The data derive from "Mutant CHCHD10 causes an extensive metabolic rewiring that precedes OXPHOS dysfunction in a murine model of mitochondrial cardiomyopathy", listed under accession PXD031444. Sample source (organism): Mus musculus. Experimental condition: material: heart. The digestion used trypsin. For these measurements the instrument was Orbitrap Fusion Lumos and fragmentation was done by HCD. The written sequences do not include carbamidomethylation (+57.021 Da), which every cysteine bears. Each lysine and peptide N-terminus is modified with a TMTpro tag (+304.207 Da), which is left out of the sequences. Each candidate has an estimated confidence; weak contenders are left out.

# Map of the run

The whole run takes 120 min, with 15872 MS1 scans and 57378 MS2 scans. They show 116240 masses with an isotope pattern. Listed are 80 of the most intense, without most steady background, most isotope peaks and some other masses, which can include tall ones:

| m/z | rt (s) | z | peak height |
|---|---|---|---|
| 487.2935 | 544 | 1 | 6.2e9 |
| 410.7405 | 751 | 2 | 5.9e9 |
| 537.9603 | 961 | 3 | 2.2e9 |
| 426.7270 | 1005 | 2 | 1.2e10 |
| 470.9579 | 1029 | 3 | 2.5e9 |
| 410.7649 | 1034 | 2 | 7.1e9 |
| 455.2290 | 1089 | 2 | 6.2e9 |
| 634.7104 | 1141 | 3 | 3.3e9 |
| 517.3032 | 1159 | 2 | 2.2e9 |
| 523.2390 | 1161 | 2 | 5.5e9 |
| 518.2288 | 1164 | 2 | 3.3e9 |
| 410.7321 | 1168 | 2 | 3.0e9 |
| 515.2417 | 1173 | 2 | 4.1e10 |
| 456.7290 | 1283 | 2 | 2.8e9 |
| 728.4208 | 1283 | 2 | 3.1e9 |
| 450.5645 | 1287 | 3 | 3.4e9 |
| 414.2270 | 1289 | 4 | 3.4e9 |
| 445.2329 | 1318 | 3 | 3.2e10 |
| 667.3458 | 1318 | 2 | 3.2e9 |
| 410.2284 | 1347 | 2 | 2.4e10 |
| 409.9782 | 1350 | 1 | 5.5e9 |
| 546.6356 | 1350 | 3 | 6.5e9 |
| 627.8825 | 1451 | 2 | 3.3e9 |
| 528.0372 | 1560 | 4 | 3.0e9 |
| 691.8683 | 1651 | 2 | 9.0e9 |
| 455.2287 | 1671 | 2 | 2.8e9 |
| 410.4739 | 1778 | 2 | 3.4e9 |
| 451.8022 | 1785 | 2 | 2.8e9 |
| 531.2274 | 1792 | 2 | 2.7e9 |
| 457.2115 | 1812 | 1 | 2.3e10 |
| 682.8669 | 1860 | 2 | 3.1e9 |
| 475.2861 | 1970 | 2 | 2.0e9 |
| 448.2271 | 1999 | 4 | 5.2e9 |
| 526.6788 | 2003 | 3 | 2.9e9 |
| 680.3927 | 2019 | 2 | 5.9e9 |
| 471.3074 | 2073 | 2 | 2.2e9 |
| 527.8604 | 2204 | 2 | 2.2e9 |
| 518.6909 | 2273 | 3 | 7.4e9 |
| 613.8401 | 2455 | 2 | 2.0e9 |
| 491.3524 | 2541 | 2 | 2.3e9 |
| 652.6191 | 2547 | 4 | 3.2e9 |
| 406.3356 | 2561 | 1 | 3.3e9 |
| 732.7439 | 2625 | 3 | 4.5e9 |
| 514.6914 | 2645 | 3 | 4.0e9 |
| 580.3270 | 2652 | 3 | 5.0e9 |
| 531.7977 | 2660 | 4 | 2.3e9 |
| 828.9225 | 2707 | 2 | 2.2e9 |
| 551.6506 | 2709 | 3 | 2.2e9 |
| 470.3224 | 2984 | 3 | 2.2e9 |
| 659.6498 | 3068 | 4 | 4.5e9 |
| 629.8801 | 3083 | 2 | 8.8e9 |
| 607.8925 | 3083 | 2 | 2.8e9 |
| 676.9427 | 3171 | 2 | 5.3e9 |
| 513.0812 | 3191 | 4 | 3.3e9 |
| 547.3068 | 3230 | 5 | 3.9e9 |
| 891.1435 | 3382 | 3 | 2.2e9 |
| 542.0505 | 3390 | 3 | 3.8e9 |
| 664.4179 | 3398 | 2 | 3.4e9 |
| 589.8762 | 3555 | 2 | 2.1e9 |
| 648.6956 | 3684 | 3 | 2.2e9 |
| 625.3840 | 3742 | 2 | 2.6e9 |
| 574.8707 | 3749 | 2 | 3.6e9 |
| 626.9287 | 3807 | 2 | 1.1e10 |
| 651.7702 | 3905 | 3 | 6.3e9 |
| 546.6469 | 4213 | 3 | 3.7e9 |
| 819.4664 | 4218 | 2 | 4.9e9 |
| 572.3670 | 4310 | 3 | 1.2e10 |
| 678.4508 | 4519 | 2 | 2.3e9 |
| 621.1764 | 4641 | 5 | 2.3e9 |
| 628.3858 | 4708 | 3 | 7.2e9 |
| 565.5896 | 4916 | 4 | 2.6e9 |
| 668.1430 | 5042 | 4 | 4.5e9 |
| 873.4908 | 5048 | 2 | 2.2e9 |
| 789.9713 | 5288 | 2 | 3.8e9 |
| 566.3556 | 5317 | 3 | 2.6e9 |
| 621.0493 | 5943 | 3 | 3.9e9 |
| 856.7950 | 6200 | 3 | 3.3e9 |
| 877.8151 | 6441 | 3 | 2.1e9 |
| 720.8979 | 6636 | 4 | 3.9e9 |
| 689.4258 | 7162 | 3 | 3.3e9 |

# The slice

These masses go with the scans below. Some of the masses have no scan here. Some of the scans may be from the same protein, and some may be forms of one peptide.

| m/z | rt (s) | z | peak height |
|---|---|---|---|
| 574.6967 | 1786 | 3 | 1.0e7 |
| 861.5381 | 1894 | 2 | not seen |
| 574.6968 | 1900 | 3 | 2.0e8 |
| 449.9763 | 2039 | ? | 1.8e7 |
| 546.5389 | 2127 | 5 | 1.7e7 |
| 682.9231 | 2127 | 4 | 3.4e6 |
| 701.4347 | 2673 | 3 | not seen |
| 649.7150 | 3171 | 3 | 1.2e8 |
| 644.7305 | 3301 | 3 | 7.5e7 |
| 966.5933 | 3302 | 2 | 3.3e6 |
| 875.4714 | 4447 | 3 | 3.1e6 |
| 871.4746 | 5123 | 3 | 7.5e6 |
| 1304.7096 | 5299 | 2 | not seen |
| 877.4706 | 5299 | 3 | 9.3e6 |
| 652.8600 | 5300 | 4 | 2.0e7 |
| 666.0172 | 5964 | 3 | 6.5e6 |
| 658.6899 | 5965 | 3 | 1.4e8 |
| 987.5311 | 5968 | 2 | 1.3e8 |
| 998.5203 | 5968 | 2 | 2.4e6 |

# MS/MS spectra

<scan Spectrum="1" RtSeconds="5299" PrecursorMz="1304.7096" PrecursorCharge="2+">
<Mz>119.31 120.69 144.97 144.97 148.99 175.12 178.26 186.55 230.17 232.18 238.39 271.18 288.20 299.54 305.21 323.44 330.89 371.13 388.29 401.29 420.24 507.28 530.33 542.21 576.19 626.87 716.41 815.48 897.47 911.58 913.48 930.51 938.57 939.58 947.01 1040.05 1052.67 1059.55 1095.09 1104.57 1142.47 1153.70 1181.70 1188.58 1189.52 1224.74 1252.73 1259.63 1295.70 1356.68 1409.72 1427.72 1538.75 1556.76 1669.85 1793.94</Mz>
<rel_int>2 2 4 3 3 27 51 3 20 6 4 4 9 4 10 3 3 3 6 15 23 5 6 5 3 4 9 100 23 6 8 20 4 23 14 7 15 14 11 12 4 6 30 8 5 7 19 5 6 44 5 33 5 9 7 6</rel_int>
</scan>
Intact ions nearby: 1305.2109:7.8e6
Peak assignments:
y1 +R	175.12
y2 +L	288.20
y3 +I	401.29
y4 +E	530.33
y5 +W	716.41
y6 +V	815.48
y7 +D	930.51
y8 +E	1059.55
y9 +E	1188.58
y10 +A	1259.63
y11 +P	1356.68
y12 +A	1427.72
y13 +E	1556.76
y14 +L	1669.85
y16(2+) +SK	1095.09
b1 +D	420.24
b2 +S	507.28
b3 +K	939.58
b4 +L	1052.67
b5 +E	1181.70
b6 +A	1252.73
b11	1793.94
b11(2+)	897.47
b12(2+) +V	947.01
b13(2+) +W	1040.05
b14(2+) +E	1104.57
y2-NH3	271.18
y7-NH3	913.48
y12-H2O	1409.72
y13-H2O	1538.75
a3	911.58
a5	1153.70
a6	1224.74
precursor-H2O(2+)	1295.70
internal PAEED	542.21
intact tag	305.21
Proposed sequence: DSKLEAPAEEDVWEILR (firm, 99%)

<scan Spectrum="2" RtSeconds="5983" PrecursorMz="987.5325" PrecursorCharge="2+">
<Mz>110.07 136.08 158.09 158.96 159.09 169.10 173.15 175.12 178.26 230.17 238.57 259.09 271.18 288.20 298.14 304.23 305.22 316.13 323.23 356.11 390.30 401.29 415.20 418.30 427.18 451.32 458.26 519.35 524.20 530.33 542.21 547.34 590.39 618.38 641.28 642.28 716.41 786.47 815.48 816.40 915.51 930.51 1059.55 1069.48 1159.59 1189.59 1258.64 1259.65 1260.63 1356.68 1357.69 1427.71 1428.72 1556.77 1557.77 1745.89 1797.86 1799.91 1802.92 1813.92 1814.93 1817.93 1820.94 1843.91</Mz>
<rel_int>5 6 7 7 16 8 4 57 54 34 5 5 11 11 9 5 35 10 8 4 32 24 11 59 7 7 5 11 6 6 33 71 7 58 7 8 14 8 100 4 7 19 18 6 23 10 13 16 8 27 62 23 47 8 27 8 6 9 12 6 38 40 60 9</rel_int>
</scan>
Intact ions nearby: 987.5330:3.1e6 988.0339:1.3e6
Against scan 1, this peptide measures about 634.35 Da lighter. Shared peaks include that scan's y4, y5, y6, y7, y8, y11, y12 and y13. Moved by the same mass: that scan's b5 to 547.34 (b2 here), b6 to 618.38 (b3 here), b11 to 1159.59 (b8 here).
Peak assignments:
y1 +R	175.12
y2 +L	288.20
y3 +I	401.29
y4 +E	530.33
y5 +W	716.41
y6 +V	815.48
y7 +D	930.51
y8 +E	1059.55
y11 +PAE	1356.68
y12 +A	1427.71
y13 +E	1556.77
b1 +L	418.30
b2 +E	547.34
b3 +A	618.38
b5 +PA	786.47
b6 +E	915.51
b8 +ED	1159.59
b9 +V	1258.64
y1-NH3	158.09
y2-NH3	271.18
a1	390.30
a2	519.35
a3	590.39
internal AP	169.10
internal EE	259.09
internal EAP	298.14
internal WE	316.13
internal VWE	415.20
internal PAEE	427.18
internal PAEED	542.21
internal PAEEDV	641.28
imm W	159.09
intact tag	305.22
b9+i	1259.65
Proposed sequence: LEAPAEEDVWEILR (firm, 99%)

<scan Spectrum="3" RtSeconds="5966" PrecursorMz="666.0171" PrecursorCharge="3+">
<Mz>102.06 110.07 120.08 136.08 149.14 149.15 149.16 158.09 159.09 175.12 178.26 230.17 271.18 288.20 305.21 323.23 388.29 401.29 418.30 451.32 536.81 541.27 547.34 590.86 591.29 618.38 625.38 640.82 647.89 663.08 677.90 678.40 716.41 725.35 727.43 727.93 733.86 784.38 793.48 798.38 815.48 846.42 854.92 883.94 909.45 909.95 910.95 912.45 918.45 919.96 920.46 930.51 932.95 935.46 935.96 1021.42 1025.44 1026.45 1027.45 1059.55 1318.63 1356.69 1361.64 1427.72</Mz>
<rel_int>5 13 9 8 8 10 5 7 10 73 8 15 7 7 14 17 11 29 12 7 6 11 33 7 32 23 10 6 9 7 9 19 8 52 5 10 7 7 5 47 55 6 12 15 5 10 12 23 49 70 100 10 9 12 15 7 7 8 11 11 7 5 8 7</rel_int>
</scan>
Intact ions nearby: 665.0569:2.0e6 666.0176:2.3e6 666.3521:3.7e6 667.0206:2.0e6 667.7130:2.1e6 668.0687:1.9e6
Relative to scan 2, this peptide measures about 21.98 Da heavier. The peaks in common include scan 2's b2, b3, y1, y2, y3, y5, y6 and y7.
Peak assignments:
y1 +R	175.12
y2 +L	288.20
y3 +I	401.29
y5 +WE	716.41
y6 +V	815.48
y7 +D	930.51
y8(2+) +E(na)	541.27
y12(2+)	725.35
b1 +L	418.30
b2 +E	547.34
b3 +A	618.38
y1-NH3	158.09
y2-NH3	271.18
y11-NH3	1361.64
imm E	102.06
imm W	159.09
intact tag	305.21
Proposed sequence: LEAPAEEDVWEILR, carrying a sodium ion in place of a proton (+21.982 Da) at an undetermined site (good, 90%)

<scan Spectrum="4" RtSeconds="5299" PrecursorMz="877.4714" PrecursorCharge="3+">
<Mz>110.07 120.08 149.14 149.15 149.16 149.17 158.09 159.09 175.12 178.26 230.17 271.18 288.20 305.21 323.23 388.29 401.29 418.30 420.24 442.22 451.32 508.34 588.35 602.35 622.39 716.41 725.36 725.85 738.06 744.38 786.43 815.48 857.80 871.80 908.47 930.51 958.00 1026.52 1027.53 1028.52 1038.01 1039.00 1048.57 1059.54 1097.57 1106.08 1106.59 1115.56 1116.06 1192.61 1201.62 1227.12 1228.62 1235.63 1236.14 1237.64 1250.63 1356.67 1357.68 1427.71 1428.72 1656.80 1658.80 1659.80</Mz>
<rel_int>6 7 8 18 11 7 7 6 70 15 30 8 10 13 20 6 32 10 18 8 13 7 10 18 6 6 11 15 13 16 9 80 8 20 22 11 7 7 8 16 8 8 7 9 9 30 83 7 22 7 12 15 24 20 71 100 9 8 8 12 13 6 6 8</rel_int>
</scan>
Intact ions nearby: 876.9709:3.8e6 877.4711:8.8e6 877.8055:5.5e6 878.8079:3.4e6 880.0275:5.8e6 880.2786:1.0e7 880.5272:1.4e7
Against scan 1, this peptide measures about 21.99 Da heavier. Recurring here: that scan's y2, y3, y5, y6, y7, y8, y11 and y12. Moved by the same mass, divided by the ion's charge: that scan's b11(2+) to 908.47, b12(2+) to 958.00, b14(2+) to 1115.56, y16(2+) to 1106.08.
Peak assignments:
y1 +R	175.12
y2 +L	288.20
y3 +I	401.29
y5 +WE	716.41
y6 +V	815.48
y7 +D	930.51
y8 +E	1059.54
y11 +PAE	1356.67
y12 +A	1427.71
y16(2+)	1106.08
b1 +D	420.24
b5(2+)	602.35
b9(2+)	786.43
b11(2+) +ED	908.47
b12(2+) +V	958.00
b14(2+) +WE	1115.56
y1-NH3	158.09
y2-NH3	271.18
y16-NH3(2+)	1097.57
precursor-NH3(3+)	871.80
imm W	159.09
intact tag	305.21
y11+i	1357.68
y12+i	1428.72
Proposed sequence: DSKLEAPAEEDVWEILR + a sodium ion in place of a proton (+21.982 Da) (site open) (good, 90%)

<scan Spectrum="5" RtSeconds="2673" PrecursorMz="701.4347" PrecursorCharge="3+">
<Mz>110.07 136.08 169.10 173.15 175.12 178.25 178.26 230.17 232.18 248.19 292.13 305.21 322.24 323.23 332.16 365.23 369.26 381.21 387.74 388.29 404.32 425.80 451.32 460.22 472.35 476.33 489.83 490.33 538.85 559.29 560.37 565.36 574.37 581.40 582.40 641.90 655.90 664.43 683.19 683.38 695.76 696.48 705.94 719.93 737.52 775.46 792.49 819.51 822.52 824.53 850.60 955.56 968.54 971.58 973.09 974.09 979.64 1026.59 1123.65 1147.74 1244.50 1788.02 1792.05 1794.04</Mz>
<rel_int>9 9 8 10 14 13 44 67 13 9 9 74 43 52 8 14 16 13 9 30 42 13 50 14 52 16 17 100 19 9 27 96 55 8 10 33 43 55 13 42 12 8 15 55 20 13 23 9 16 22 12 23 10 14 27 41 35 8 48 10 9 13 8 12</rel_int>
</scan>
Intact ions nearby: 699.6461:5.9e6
Peak assignments:
y1 +K	451.32
y2 +N	565.36
y3 +V	664.43
y4 +Q	792.49
y5 +Y	955.56
y6 +A	1026.59
y7 +P	1123.65
b1 +K	737.52
b1(2+)	369.26
b2 +L	850.60
b2(2+)	425.80
b3 +E	979.64
b3(2+)	490.33
b4(2+) +P	538.85
b5 +A	1147.74
b5(2+)	574.37
b6(2+) +Y	655.90
b7(2+) +Q	719.93
y4-NH3	775.46
precursor-NH3(3+)	695.76
internal PA	169.10
internal YQ	292.13
internal PAY	332.16
internal PAYQ	460.22
internal PAYQV	559.29
imm Y	136.08
intact tag	305.21
Proposed sequence: KLEPAYQVNK (firm, 99%)

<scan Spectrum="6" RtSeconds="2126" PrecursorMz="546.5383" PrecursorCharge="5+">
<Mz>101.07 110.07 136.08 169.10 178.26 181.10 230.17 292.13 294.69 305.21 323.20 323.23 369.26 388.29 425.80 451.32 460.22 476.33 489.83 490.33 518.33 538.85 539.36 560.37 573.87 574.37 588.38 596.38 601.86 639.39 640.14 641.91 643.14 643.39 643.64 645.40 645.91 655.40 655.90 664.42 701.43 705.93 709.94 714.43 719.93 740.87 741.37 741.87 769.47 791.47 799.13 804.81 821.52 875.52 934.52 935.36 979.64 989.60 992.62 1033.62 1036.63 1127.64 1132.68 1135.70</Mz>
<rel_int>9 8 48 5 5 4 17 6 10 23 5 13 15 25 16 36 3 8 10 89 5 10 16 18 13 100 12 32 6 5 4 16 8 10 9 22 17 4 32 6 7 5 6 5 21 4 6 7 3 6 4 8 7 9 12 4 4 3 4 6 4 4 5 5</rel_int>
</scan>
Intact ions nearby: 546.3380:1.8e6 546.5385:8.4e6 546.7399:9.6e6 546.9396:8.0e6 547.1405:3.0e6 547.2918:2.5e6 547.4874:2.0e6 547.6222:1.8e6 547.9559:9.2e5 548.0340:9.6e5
Against scan 5, the neutral mass is about 626.37 Da heavier. Shared peaks include scan 5's b2(2+), b3, b3(2+), b4(2+), b5(2+), b6(2+), b7(2+) and y1.
Peak assignments:
y1 +K	451.32
y2 +H	588.38
y2(2+)	294.69
y3 +G	645.40
y3(2+)	323.20
y4(2+) +K	539.36
y5(2+) +N	596.38
y6(2+) +V	645.91
y7(2+) +Q	709.94
y8(2+) +Y	791.47
y10(2+) +PA	875.52
b1(2+) +K	369.26
b2(2+) +L	425.80
b3 +E	979.64
b3(2+)	490.33
b4(2+) +P	538.85
b5(2+) +A	574.37
b6(2+) +Y	655.90
b7(2+) +Q	719.93
b8(2+) +V	769.47
b11(3+) +NKG	714.43
y7-NH3(2+)	701.43
internal PA	169.10
internal YQ	292.13
internal PAYQ	460.22
imm Q	101.07
imm H	110.07
imm Y	136.08
intact tag	305.21
Proposed sequence: KLEPAYQVNKGHK (firm, 99%)

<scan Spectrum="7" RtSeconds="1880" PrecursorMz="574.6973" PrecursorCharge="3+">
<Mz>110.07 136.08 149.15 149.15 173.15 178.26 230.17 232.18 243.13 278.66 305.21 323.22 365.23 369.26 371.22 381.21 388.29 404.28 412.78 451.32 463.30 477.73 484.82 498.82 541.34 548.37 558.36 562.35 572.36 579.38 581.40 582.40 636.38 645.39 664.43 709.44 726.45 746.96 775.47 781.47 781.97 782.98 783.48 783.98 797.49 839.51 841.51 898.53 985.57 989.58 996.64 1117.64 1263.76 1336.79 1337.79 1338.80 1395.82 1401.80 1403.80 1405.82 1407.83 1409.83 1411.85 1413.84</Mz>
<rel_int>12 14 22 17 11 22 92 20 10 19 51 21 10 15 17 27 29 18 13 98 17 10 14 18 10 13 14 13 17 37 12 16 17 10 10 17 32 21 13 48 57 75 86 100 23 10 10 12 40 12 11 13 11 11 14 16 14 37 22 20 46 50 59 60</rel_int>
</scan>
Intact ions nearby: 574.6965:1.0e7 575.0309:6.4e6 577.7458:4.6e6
Peak assignments:
y1 +K	451.32
y2 +Q	579.38
y3 +F	726.45
y4 +A	797.49
y5 +T	898.53
y6 +S	985.57
b1(2+) +K	369.26
b2(2+) +S	412.78
b3(2+) +T	463.30
b4 +A	996.64
b4(2+)	498.82
b5(2+) +F	572.36
b6(2+) +Q	636.38
y2-NH3	562.35
intact tag	305.21
Proposed sequence: KSTAFQK (firm, 99%)

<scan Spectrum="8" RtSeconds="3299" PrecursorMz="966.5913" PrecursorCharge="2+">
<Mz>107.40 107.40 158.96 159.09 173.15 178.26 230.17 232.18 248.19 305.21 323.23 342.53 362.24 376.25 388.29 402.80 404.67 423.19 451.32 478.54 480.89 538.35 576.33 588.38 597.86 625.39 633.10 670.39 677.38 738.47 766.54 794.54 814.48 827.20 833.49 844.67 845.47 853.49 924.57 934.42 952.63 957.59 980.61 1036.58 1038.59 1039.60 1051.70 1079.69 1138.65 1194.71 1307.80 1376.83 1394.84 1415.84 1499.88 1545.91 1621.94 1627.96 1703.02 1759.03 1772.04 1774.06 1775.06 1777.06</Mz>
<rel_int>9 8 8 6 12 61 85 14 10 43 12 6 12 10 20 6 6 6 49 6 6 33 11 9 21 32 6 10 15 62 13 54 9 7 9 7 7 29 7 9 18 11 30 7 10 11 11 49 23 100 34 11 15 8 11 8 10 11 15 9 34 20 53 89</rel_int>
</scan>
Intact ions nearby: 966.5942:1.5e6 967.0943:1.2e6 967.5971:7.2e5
Peak assignments:
y1 +K	451.32
y2 +S	538.35
y3 +S	625.39
y4 +L	738.47
y5 +D	853.49
y7 +WV	1138.65
b1 +G	362.24
b2 +K	794.54
b3 +W	980.61
b4 +V	1079.69
b5 +D	1194.71
b5(2+)	597.86
b6 +L	1307.80
b7 +S	1394.84
b7-H2O	1376.83
a2	766.54
a3	952.63
a4	1051.70
precursor-H2O(2+)	957.59
internal KWVD	833.49
imm W	159.09
intact tag	305.21
Proposed sequence: GKWVDLSSK (firm, 99%)

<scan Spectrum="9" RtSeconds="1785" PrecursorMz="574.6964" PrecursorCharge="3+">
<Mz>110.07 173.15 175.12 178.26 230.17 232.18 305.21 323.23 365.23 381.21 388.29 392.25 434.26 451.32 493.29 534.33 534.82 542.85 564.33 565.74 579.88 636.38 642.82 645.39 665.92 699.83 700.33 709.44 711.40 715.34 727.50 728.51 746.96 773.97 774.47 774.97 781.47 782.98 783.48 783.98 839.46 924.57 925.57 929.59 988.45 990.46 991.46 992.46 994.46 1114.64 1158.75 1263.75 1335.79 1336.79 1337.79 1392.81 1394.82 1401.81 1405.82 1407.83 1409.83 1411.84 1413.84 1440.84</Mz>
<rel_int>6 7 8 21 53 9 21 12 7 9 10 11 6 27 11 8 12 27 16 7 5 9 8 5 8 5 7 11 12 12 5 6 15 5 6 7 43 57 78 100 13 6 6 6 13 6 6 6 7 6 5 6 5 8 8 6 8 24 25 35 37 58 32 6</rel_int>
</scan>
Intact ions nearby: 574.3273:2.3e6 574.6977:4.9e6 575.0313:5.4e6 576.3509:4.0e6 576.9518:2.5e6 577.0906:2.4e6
Peak assignments:
y1 +K	451.32
y4 +FQK	1158.75
y4(2+)	579.88
y6(2+) +TA	665.92
b1 +S	392.25
b2 +T	493.29
b3 +A	564.33
b4 +F	711.40
b5 +Q	839.46
b6(2+) +K	636.38
intact tag	305.21
Proposed sequence: STAFQKK (good, 90%)

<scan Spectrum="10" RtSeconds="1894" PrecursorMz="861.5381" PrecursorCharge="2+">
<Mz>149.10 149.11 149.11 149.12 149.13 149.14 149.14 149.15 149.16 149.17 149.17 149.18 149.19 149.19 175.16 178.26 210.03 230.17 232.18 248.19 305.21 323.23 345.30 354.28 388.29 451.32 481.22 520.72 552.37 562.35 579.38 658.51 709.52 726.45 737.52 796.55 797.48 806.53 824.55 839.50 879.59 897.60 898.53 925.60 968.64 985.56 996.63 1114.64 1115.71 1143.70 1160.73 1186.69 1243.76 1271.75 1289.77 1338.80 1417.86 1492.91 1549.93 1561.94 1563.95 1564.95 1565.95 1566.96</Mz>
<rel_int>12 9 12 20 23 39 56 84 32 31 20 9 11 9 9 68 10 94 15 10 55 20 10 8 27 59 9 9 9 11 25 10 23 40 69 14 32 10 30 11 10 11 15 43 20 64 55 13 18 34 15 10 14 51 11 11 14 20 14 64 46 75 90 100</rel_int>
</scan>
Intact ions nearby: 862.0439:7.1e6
The same neutral mass as scan 7, in a different charge state and at about the same time. Recurring here: that scan's b4, y1, y2, y3, y4, y5 and y6.
Peak assignments:
y1 +K	451.32
y2 +Q	579.38
y3 +F	726.45
y4 +A	797.48
y5 +T	898.53
y6 +S	985.56
b1 +K	737.52
b2 +S	824.55
b3 +T	925.60
b4 +A	996.63
b5 +F	1143.70
b6 +Q	1271.75
b2-H2O	806.53
a1	709.52
a2	796.55
a3	897.60
a4	968.64
a5	1115.71
a6	1243.76
intact tag	305.21
Proposed sequence: KSTAFQK (firm, 99%)

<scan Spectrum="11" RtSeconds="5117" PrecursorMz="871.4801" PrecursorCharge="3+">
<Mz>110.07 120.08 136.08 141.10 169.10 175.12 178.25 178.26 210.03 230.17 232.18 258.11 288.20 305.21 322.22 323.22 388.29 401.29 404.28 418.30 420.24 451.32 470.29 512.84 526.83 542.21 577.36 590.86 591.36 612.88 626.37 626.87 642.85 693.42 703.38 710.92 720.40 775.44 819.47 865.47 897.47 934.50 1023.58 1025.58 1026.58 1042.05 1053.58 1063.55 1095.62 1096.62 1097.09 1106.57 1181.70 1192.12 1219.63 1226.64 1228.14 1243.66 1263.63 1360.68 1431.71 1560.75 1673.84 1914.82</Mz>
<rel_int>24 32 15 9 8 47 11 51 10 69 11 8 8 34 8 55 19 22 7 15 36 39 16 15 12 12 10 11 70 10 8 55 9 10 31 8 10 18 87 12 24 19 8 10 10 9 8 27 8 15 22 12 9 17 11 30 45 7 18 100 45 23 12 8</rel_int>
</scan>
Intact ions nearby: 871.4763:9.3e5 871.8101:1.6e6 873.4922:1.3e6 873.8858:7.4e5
Compared with scan 1, this peptide measures about 4.01 Da heavier. Recurring here: scan 1's b1, b5, b11(2+), y1, y2 and y3. Shifted by that mass, divided by the ion's charge: that scan's b13(2+) to 1042.05, b14(2+) to 1106.57, y6 to 819.47, y8 to 1063.55, y10 to 1263.63.
Peak assignments:
y1 +R	175.12
y2 +L	288.20
y3 +I	401.29
y5 +W(kyn)E	720.40
y6 +V	819.47
y7 +D	934.50
y8 +E	1063.55
y10 +AE	1263.63
y11 +P	1360.68
y12 +A	1431.71
y13 +E	1560.75
y14 +L	1673.84
y15(2+) +K	1053.58
y16(2+) +S	1097.09
b1 +D	420.24
b3(2+) +SK	470.29
b4(2+) +L	526.83
b5 +E	1181.70
b5(2+)	591.36
b6(2+) +A	626.87
b8(2+) +PA	710.92
b9(2+) +E	775.44
b11(2+) +ED	897.47
b13(2+) +VW(kyn)	1042.05
b14(2+) +E	1106.57
y5-NH3	703.38
precursor-H2O(3+)	865.47
internal AP-CO	141.10
internal AP	169.10
internal PAEED	542.21
intact tag	305.21
Proposed sequence: DSKLEAPAEEDVW(kyn)EILR (good, 90%)

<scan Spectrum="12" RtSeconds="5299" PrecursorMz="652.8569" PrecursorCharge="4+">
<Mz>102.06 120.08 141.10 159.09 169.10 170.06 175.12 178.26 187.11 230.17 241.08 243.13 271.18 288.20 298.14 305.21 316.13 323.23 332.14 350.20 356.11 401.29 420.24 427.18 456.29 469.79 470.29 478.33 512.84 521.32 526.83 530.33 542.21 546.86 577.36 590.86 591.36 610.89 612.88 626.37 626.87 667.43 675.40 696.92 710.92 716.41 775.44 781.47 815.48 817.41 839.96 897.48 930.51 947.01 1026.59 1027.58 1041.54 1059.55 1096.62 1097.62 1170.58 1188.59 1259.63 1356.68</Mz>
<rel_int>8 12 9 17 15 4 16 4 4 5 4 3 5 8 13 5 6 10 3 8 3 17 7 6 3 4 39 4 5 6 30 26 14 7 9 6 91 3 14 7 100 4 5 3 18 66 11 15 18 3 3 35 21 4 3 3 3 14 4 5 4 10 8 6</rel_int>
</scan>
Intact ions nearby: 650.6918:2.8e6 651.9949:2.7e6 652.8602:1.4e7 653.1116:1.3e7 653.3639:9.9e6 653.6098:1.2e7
The same neutral mass as scan 1, in a different charge state and at about the same time. The peaks in common include that scan's y4, y5, y6, y7, y8, y9, y10 and y11.
Peak assignments:
y1 +R	175.12
y2 +L	288.20
y3 +I	401.29
y4 +E	530.33
y5 +W	716.41
y6 +V	815.48
y7 +D	930.51
y8 +E	1059.55
y9 +E	1188.59
y10 +A	1259.63
y11 +P	1356.68
b1 +D	420.24
b3(2+) +SK	470.29
b4(2+) +L	526.83
b5(2+) +E	591.36
b6(2+) +A	626.87
b7(2+) +P	675.40
b8(2+) +A	710.92
b9(2+) +E	775.44
b10(2+) +E	839.96
b11(2+) +D	897.48
b12(2+) +V	947.01
y2-NH3	271.18
y5-NH3(2+)	350.20
y8-H2O	1041.54
y9-H2O	1170.58
internal AP-CO	141.10
internal AP	169.10
internal LE	243.13
internal EAP	298.14
internal WE	316.13
internal PAEE	427.18
internal PAEED	542.21
imm E	102.06
imm W	159.09
intact tag	305.21
Proposed sequence: DSKLEAPAEEDVWEILR (firm, 99%)

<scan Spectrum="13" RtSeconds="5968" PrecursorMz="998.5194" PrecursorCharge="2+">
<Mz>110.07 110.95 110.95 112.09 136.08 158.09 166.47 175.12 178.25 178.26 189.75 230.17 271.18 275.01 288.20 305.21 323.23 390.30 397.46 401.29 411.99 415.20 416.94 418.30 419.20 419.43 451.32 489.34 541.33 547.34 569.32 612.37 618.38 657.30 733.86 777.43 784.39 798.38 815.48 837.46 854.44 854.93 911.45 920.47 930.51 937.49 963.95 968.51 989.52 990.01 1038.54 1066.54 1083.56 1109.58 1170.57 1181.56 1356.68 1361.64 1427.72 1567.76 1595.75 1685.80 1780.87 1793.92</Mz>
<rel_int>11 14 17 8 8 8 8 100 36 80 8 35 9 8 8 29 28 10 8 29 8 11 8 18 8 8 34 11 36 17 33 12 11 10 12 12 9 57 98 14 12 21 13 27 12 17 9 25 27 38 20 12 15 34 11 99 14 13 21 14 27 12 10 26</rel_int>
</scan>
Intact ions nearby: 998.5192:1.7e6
Same neutral mass as scan 3, at another charge and at about the same time. A modification may sit on another residue here, which would move the fragments between the two sites. The peaks in common include scan 3's b1, y1, y2, y3, y6 and y7.
Peak assignments:
y1 +R	175.12
y2 +L	288.20
y3 +I	401.29
y6 +VWE	815.48
y7 +D	930.51
y11	1356.68
y12 +A	1427.72
b1 +L	418.30
b2 +E(na)	569.32
b6	937.49
b7 +E	1066.54
b8 +D	1181.56
b11 +VWE	1595.75
y1-NH3	158.09
y2-NH3	271.18
y9-H2O	1170.57
a1	390.30
a2	541.33
a3	612.37
a7	1038.54
a11	1567.76
precursor-H2O(2+)	989.52
precursor-NH3(2+)	990.01
internal VWE	415.20
imm R-NH3	112.09
intact tag	305.21
Proposed sequence: LEAPAEEDVWEILR, carrying a sodium ion in place of a proton (+21.982 Da) at an undetermined site (good, 90%)

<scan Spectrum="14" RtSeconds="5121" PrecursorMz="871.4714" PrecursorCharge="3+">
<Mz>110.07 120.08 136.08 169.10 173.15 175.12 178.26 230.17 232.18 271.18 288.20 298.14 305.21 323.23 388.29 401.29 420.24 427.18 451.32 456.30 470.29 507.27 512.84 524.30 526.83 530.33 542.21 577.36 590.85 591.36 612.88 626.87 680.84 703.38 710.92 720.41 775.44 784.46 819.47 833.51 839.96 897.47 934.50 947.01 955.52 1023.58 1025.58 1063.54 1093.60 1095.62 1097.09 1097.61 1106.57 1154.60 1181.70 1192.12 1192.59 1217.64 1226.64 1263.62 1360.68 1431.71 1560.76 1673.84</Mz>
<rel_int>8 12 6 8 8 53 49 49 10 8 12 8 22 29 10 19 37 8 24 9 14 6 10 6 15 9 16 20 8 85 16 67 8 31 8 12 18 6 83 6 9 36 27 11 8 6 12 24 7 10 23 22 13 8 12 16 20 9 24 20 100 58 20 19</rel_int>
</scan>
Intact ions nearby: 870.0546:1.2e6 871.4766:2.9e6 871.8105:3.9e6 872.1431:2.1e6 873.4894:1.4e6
The same precursor as scan 11 and at about the same time. The peaks in common include that scan's y7, y8, y10, y11, y12, y13, y14 and y16(2+).
Peak assignments:
y1 +R	175.12
y2 +L	288.20
y3 +I	401.29
y4 +E	530.33
y5 +W(kyn)	720.41
y6 +V	819.47
y7 +D	934.50
y8 +E	1063.54
y9 +E	1192.59
y10 +A	1263.62
y11 +P	1360.68
y11(2+)	680.84
y12 +A	1431.71
y13 +E	1560.76
y14 +L	1673.84
y16(2+) +SK	1097.09
b1 +D	420.24
b2 +S	507.27
b3(2+) +K	470.29
b4(2+) +L	526.83
b5 +E	1181.70
b5(2+)	591.36
b6(2+) +A	626.87
b8(2+) +PA	710.92
b9(2+) +E	775.44
b10(2+) +E	839.96
b11(2+) +D	897.47
b12(2+) +V	947.01
b14(2+) +W(kyn)E	1106.57
y2-NH3	271.18
y5-NH3	703.38
b15-NH3(2+)	1154.60
internal AP	169.10
internal EAP	298.14
internal PAEE	427.18
internal PAEED	542.21
intact tag	305.21
Proposed sequence: DSKLEAPAEEDVW(kyn)EILR (good, 90%)

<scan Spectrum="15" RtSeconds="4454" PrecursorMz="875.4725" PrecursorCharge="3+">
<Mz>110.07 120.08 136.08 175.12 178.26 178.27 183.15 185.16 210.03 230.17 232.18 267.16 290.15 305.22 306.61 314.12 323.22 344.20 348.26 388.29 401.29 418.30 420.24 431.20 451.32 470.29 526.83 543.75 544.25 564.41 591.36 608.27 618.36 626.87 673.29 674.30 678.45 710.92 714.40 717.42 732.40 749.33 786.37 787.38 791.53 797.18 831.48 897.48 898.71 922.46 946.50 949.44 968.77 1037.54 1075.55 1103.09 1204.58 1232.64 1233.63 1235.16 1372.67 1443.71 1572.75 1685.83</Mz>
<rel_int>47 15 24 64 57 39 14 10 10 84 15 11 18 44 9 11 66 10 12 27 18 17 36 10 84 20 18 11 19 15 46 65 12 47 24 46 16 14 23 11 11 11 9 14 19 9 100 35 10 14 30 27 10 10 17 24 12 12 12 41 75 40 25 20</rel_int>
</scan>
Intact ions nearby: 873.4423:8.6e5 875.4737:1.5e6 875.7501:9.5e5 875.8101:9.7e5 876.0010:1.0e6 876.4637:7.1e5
Compared with scan 1, this peptide measures about 15.99 Da heavier. The peaks in common include scan 1's b1, b11(2+), y1 and y3. Moved by the same mass: scan 1's y5 to 732.40, y6 to 831.48, y7 to 946.50, y8 to 1075.55, y9 to 1204.58.
Peak assignments:
y1 +R	175.12
y3 +IL	401.29
y5 +W(ox)E	732.40
y6 +V	831.48
y7 +D	946.50
y8 +E	1075.55
y9 +E	1204.58
y11 +PA	1372.67
y12 +A	1443.71
y13 +E	1572.75
y14 +L	1685.83
y16(2+) +SK	1103.09
b1 +D	420.24
b3(2+) +SK	470.29
b4(2+) +L	526.83
b5(2+) +E	591.36
b6(2+) +A	626.87
b8(2+) +PA	710.92
b11(2+) +EED	897.48
y5-H2O	714.40
b6-NH3(2+)	618.36
intact tag	305.22
Proposed sequence: DSKLEAPAEEDVW(ox)EILR (fair, 75%)

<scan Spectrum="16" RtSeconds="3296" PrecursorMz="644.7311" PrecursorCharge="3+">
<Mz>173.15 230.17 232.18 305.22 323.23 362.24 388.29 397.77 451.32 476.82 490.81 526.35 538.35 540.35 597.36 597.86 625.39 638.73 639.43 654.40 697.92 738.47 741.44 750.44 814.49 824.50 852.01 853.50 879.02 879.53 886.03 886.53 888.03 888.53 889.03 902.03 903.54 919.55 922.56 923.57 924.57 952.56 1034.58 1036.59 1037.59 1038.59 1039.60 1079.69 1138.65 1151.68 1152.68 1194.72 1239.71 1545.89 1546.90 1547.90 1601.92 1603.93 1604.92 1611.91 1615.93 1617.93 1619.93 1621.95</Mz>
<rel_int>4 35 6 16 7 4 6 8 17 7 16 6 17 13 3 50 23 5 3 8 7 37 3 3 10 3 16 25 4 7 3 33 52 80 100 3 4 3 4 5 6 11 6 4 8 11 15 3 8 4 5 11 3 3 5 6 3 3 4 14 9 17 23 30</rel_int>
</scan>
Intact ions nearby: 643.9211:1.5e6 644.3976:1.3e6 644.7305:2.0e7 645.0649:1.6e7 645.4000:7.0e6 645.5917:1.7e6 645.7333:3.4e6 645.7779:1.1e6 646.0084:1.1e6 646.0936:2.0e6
The same neutral mass as scan 8, at another charge and at about the same time. Recurring here: that scan's b5, b5(2+), y1, y2, y3, y4, y5 and y7.
Peak assignments:
y1 +K	451.32
y2 +S	538.35
y3 +S	625.39
y4 +L	738.47
y5 +D	853.50
y6 +V	952.56
y7 +W	1138.65
b1 +G	362.24
b2(2+) +K	397.77
b3(2+) +W	490.81
b4 +V	1079.69
b4(2+)	540.35
b5 +D	1194.72
b5(2+)	597.86
b6(2+) +L	654.40
b7(2+) +S	697.92
b8(2+) +S	741.44
precursor-H2O(3+)	638.73
intact tag	305.22
Proposed sequence: GKWVDLSSK (firm, 99%)

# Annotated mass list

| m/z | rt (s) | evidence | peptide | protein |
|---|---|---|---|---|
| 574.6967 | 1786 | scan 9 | STAFQKK | Mybpc3 |
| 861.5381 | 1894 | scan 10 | KSTAFQK | Mybpc3 |
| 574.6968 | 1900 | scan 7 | KSTAFQK | Mybpc3 |
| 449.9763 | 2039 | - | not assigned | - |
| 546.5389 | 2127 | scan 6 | KLEPAYQVNKGHK | Mybpc3 |
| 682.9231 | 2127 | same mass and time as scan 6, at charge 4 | KLEPAYQVNKGHK | Mybpc3 |
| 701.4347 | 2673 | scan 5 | KLEPAYQVNK | Mybpc3 |
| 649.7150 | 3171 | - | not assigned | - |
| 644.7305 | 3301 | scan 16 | GKWVDLSSK | Mybpc3 |
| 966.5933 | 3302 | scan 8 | GKWVDLSSK | Mybpc3 |
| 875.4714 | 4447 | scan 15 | DSKLEAPAEEDVW(ox)EILR (uncertain) | Mybpc3, if the peptide is right |
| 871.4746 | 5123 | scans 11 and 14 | DSKLEAPAEEDVW(kyn)EILR | Mybpc3 |
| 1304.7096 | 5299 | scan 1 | DSKLEAPAEEDVWEILR | Mybpc3 |
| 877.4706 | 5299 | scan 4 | DSKLEAPAEEDVWEILR plus a sodium ion in place of a proton (+21.982 Da), site not determined | Mybpc3 |
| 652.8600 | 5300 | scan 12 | DSKLEAPAEEDVWEILR | Mybpc3 |
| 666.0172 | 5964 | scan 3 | LEAPAEEDVWEILR, carrying a sodium ion in place of a proton (+21.982 Da) at an undetermined site | Mybpc3 |
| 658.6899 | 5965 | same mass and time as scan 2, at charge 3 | LEAPAEEDVWEILR | Mybpc3 |
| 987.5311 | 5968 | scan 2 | LEAPAEEDVWEILR | Mybpc3 |
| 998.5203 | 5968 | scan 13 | LEAPAEEDVWEILR plus a sodium ion in place of a proton (+21.982 Da), site not determined | Mybpc3 |

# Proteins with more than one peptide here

- Scans 1, 2, 3, 4, 5, 6, 7, 8, 9, 10, 11, 12, 13, 14 and 16: 7 peptides of Myosin-binding protein C, cardiac-type (Mybpc3, O70468). These scans cover residues 192-200, 306-322 and 357-376 of its 1270 residues. Scan 15 may belong here too.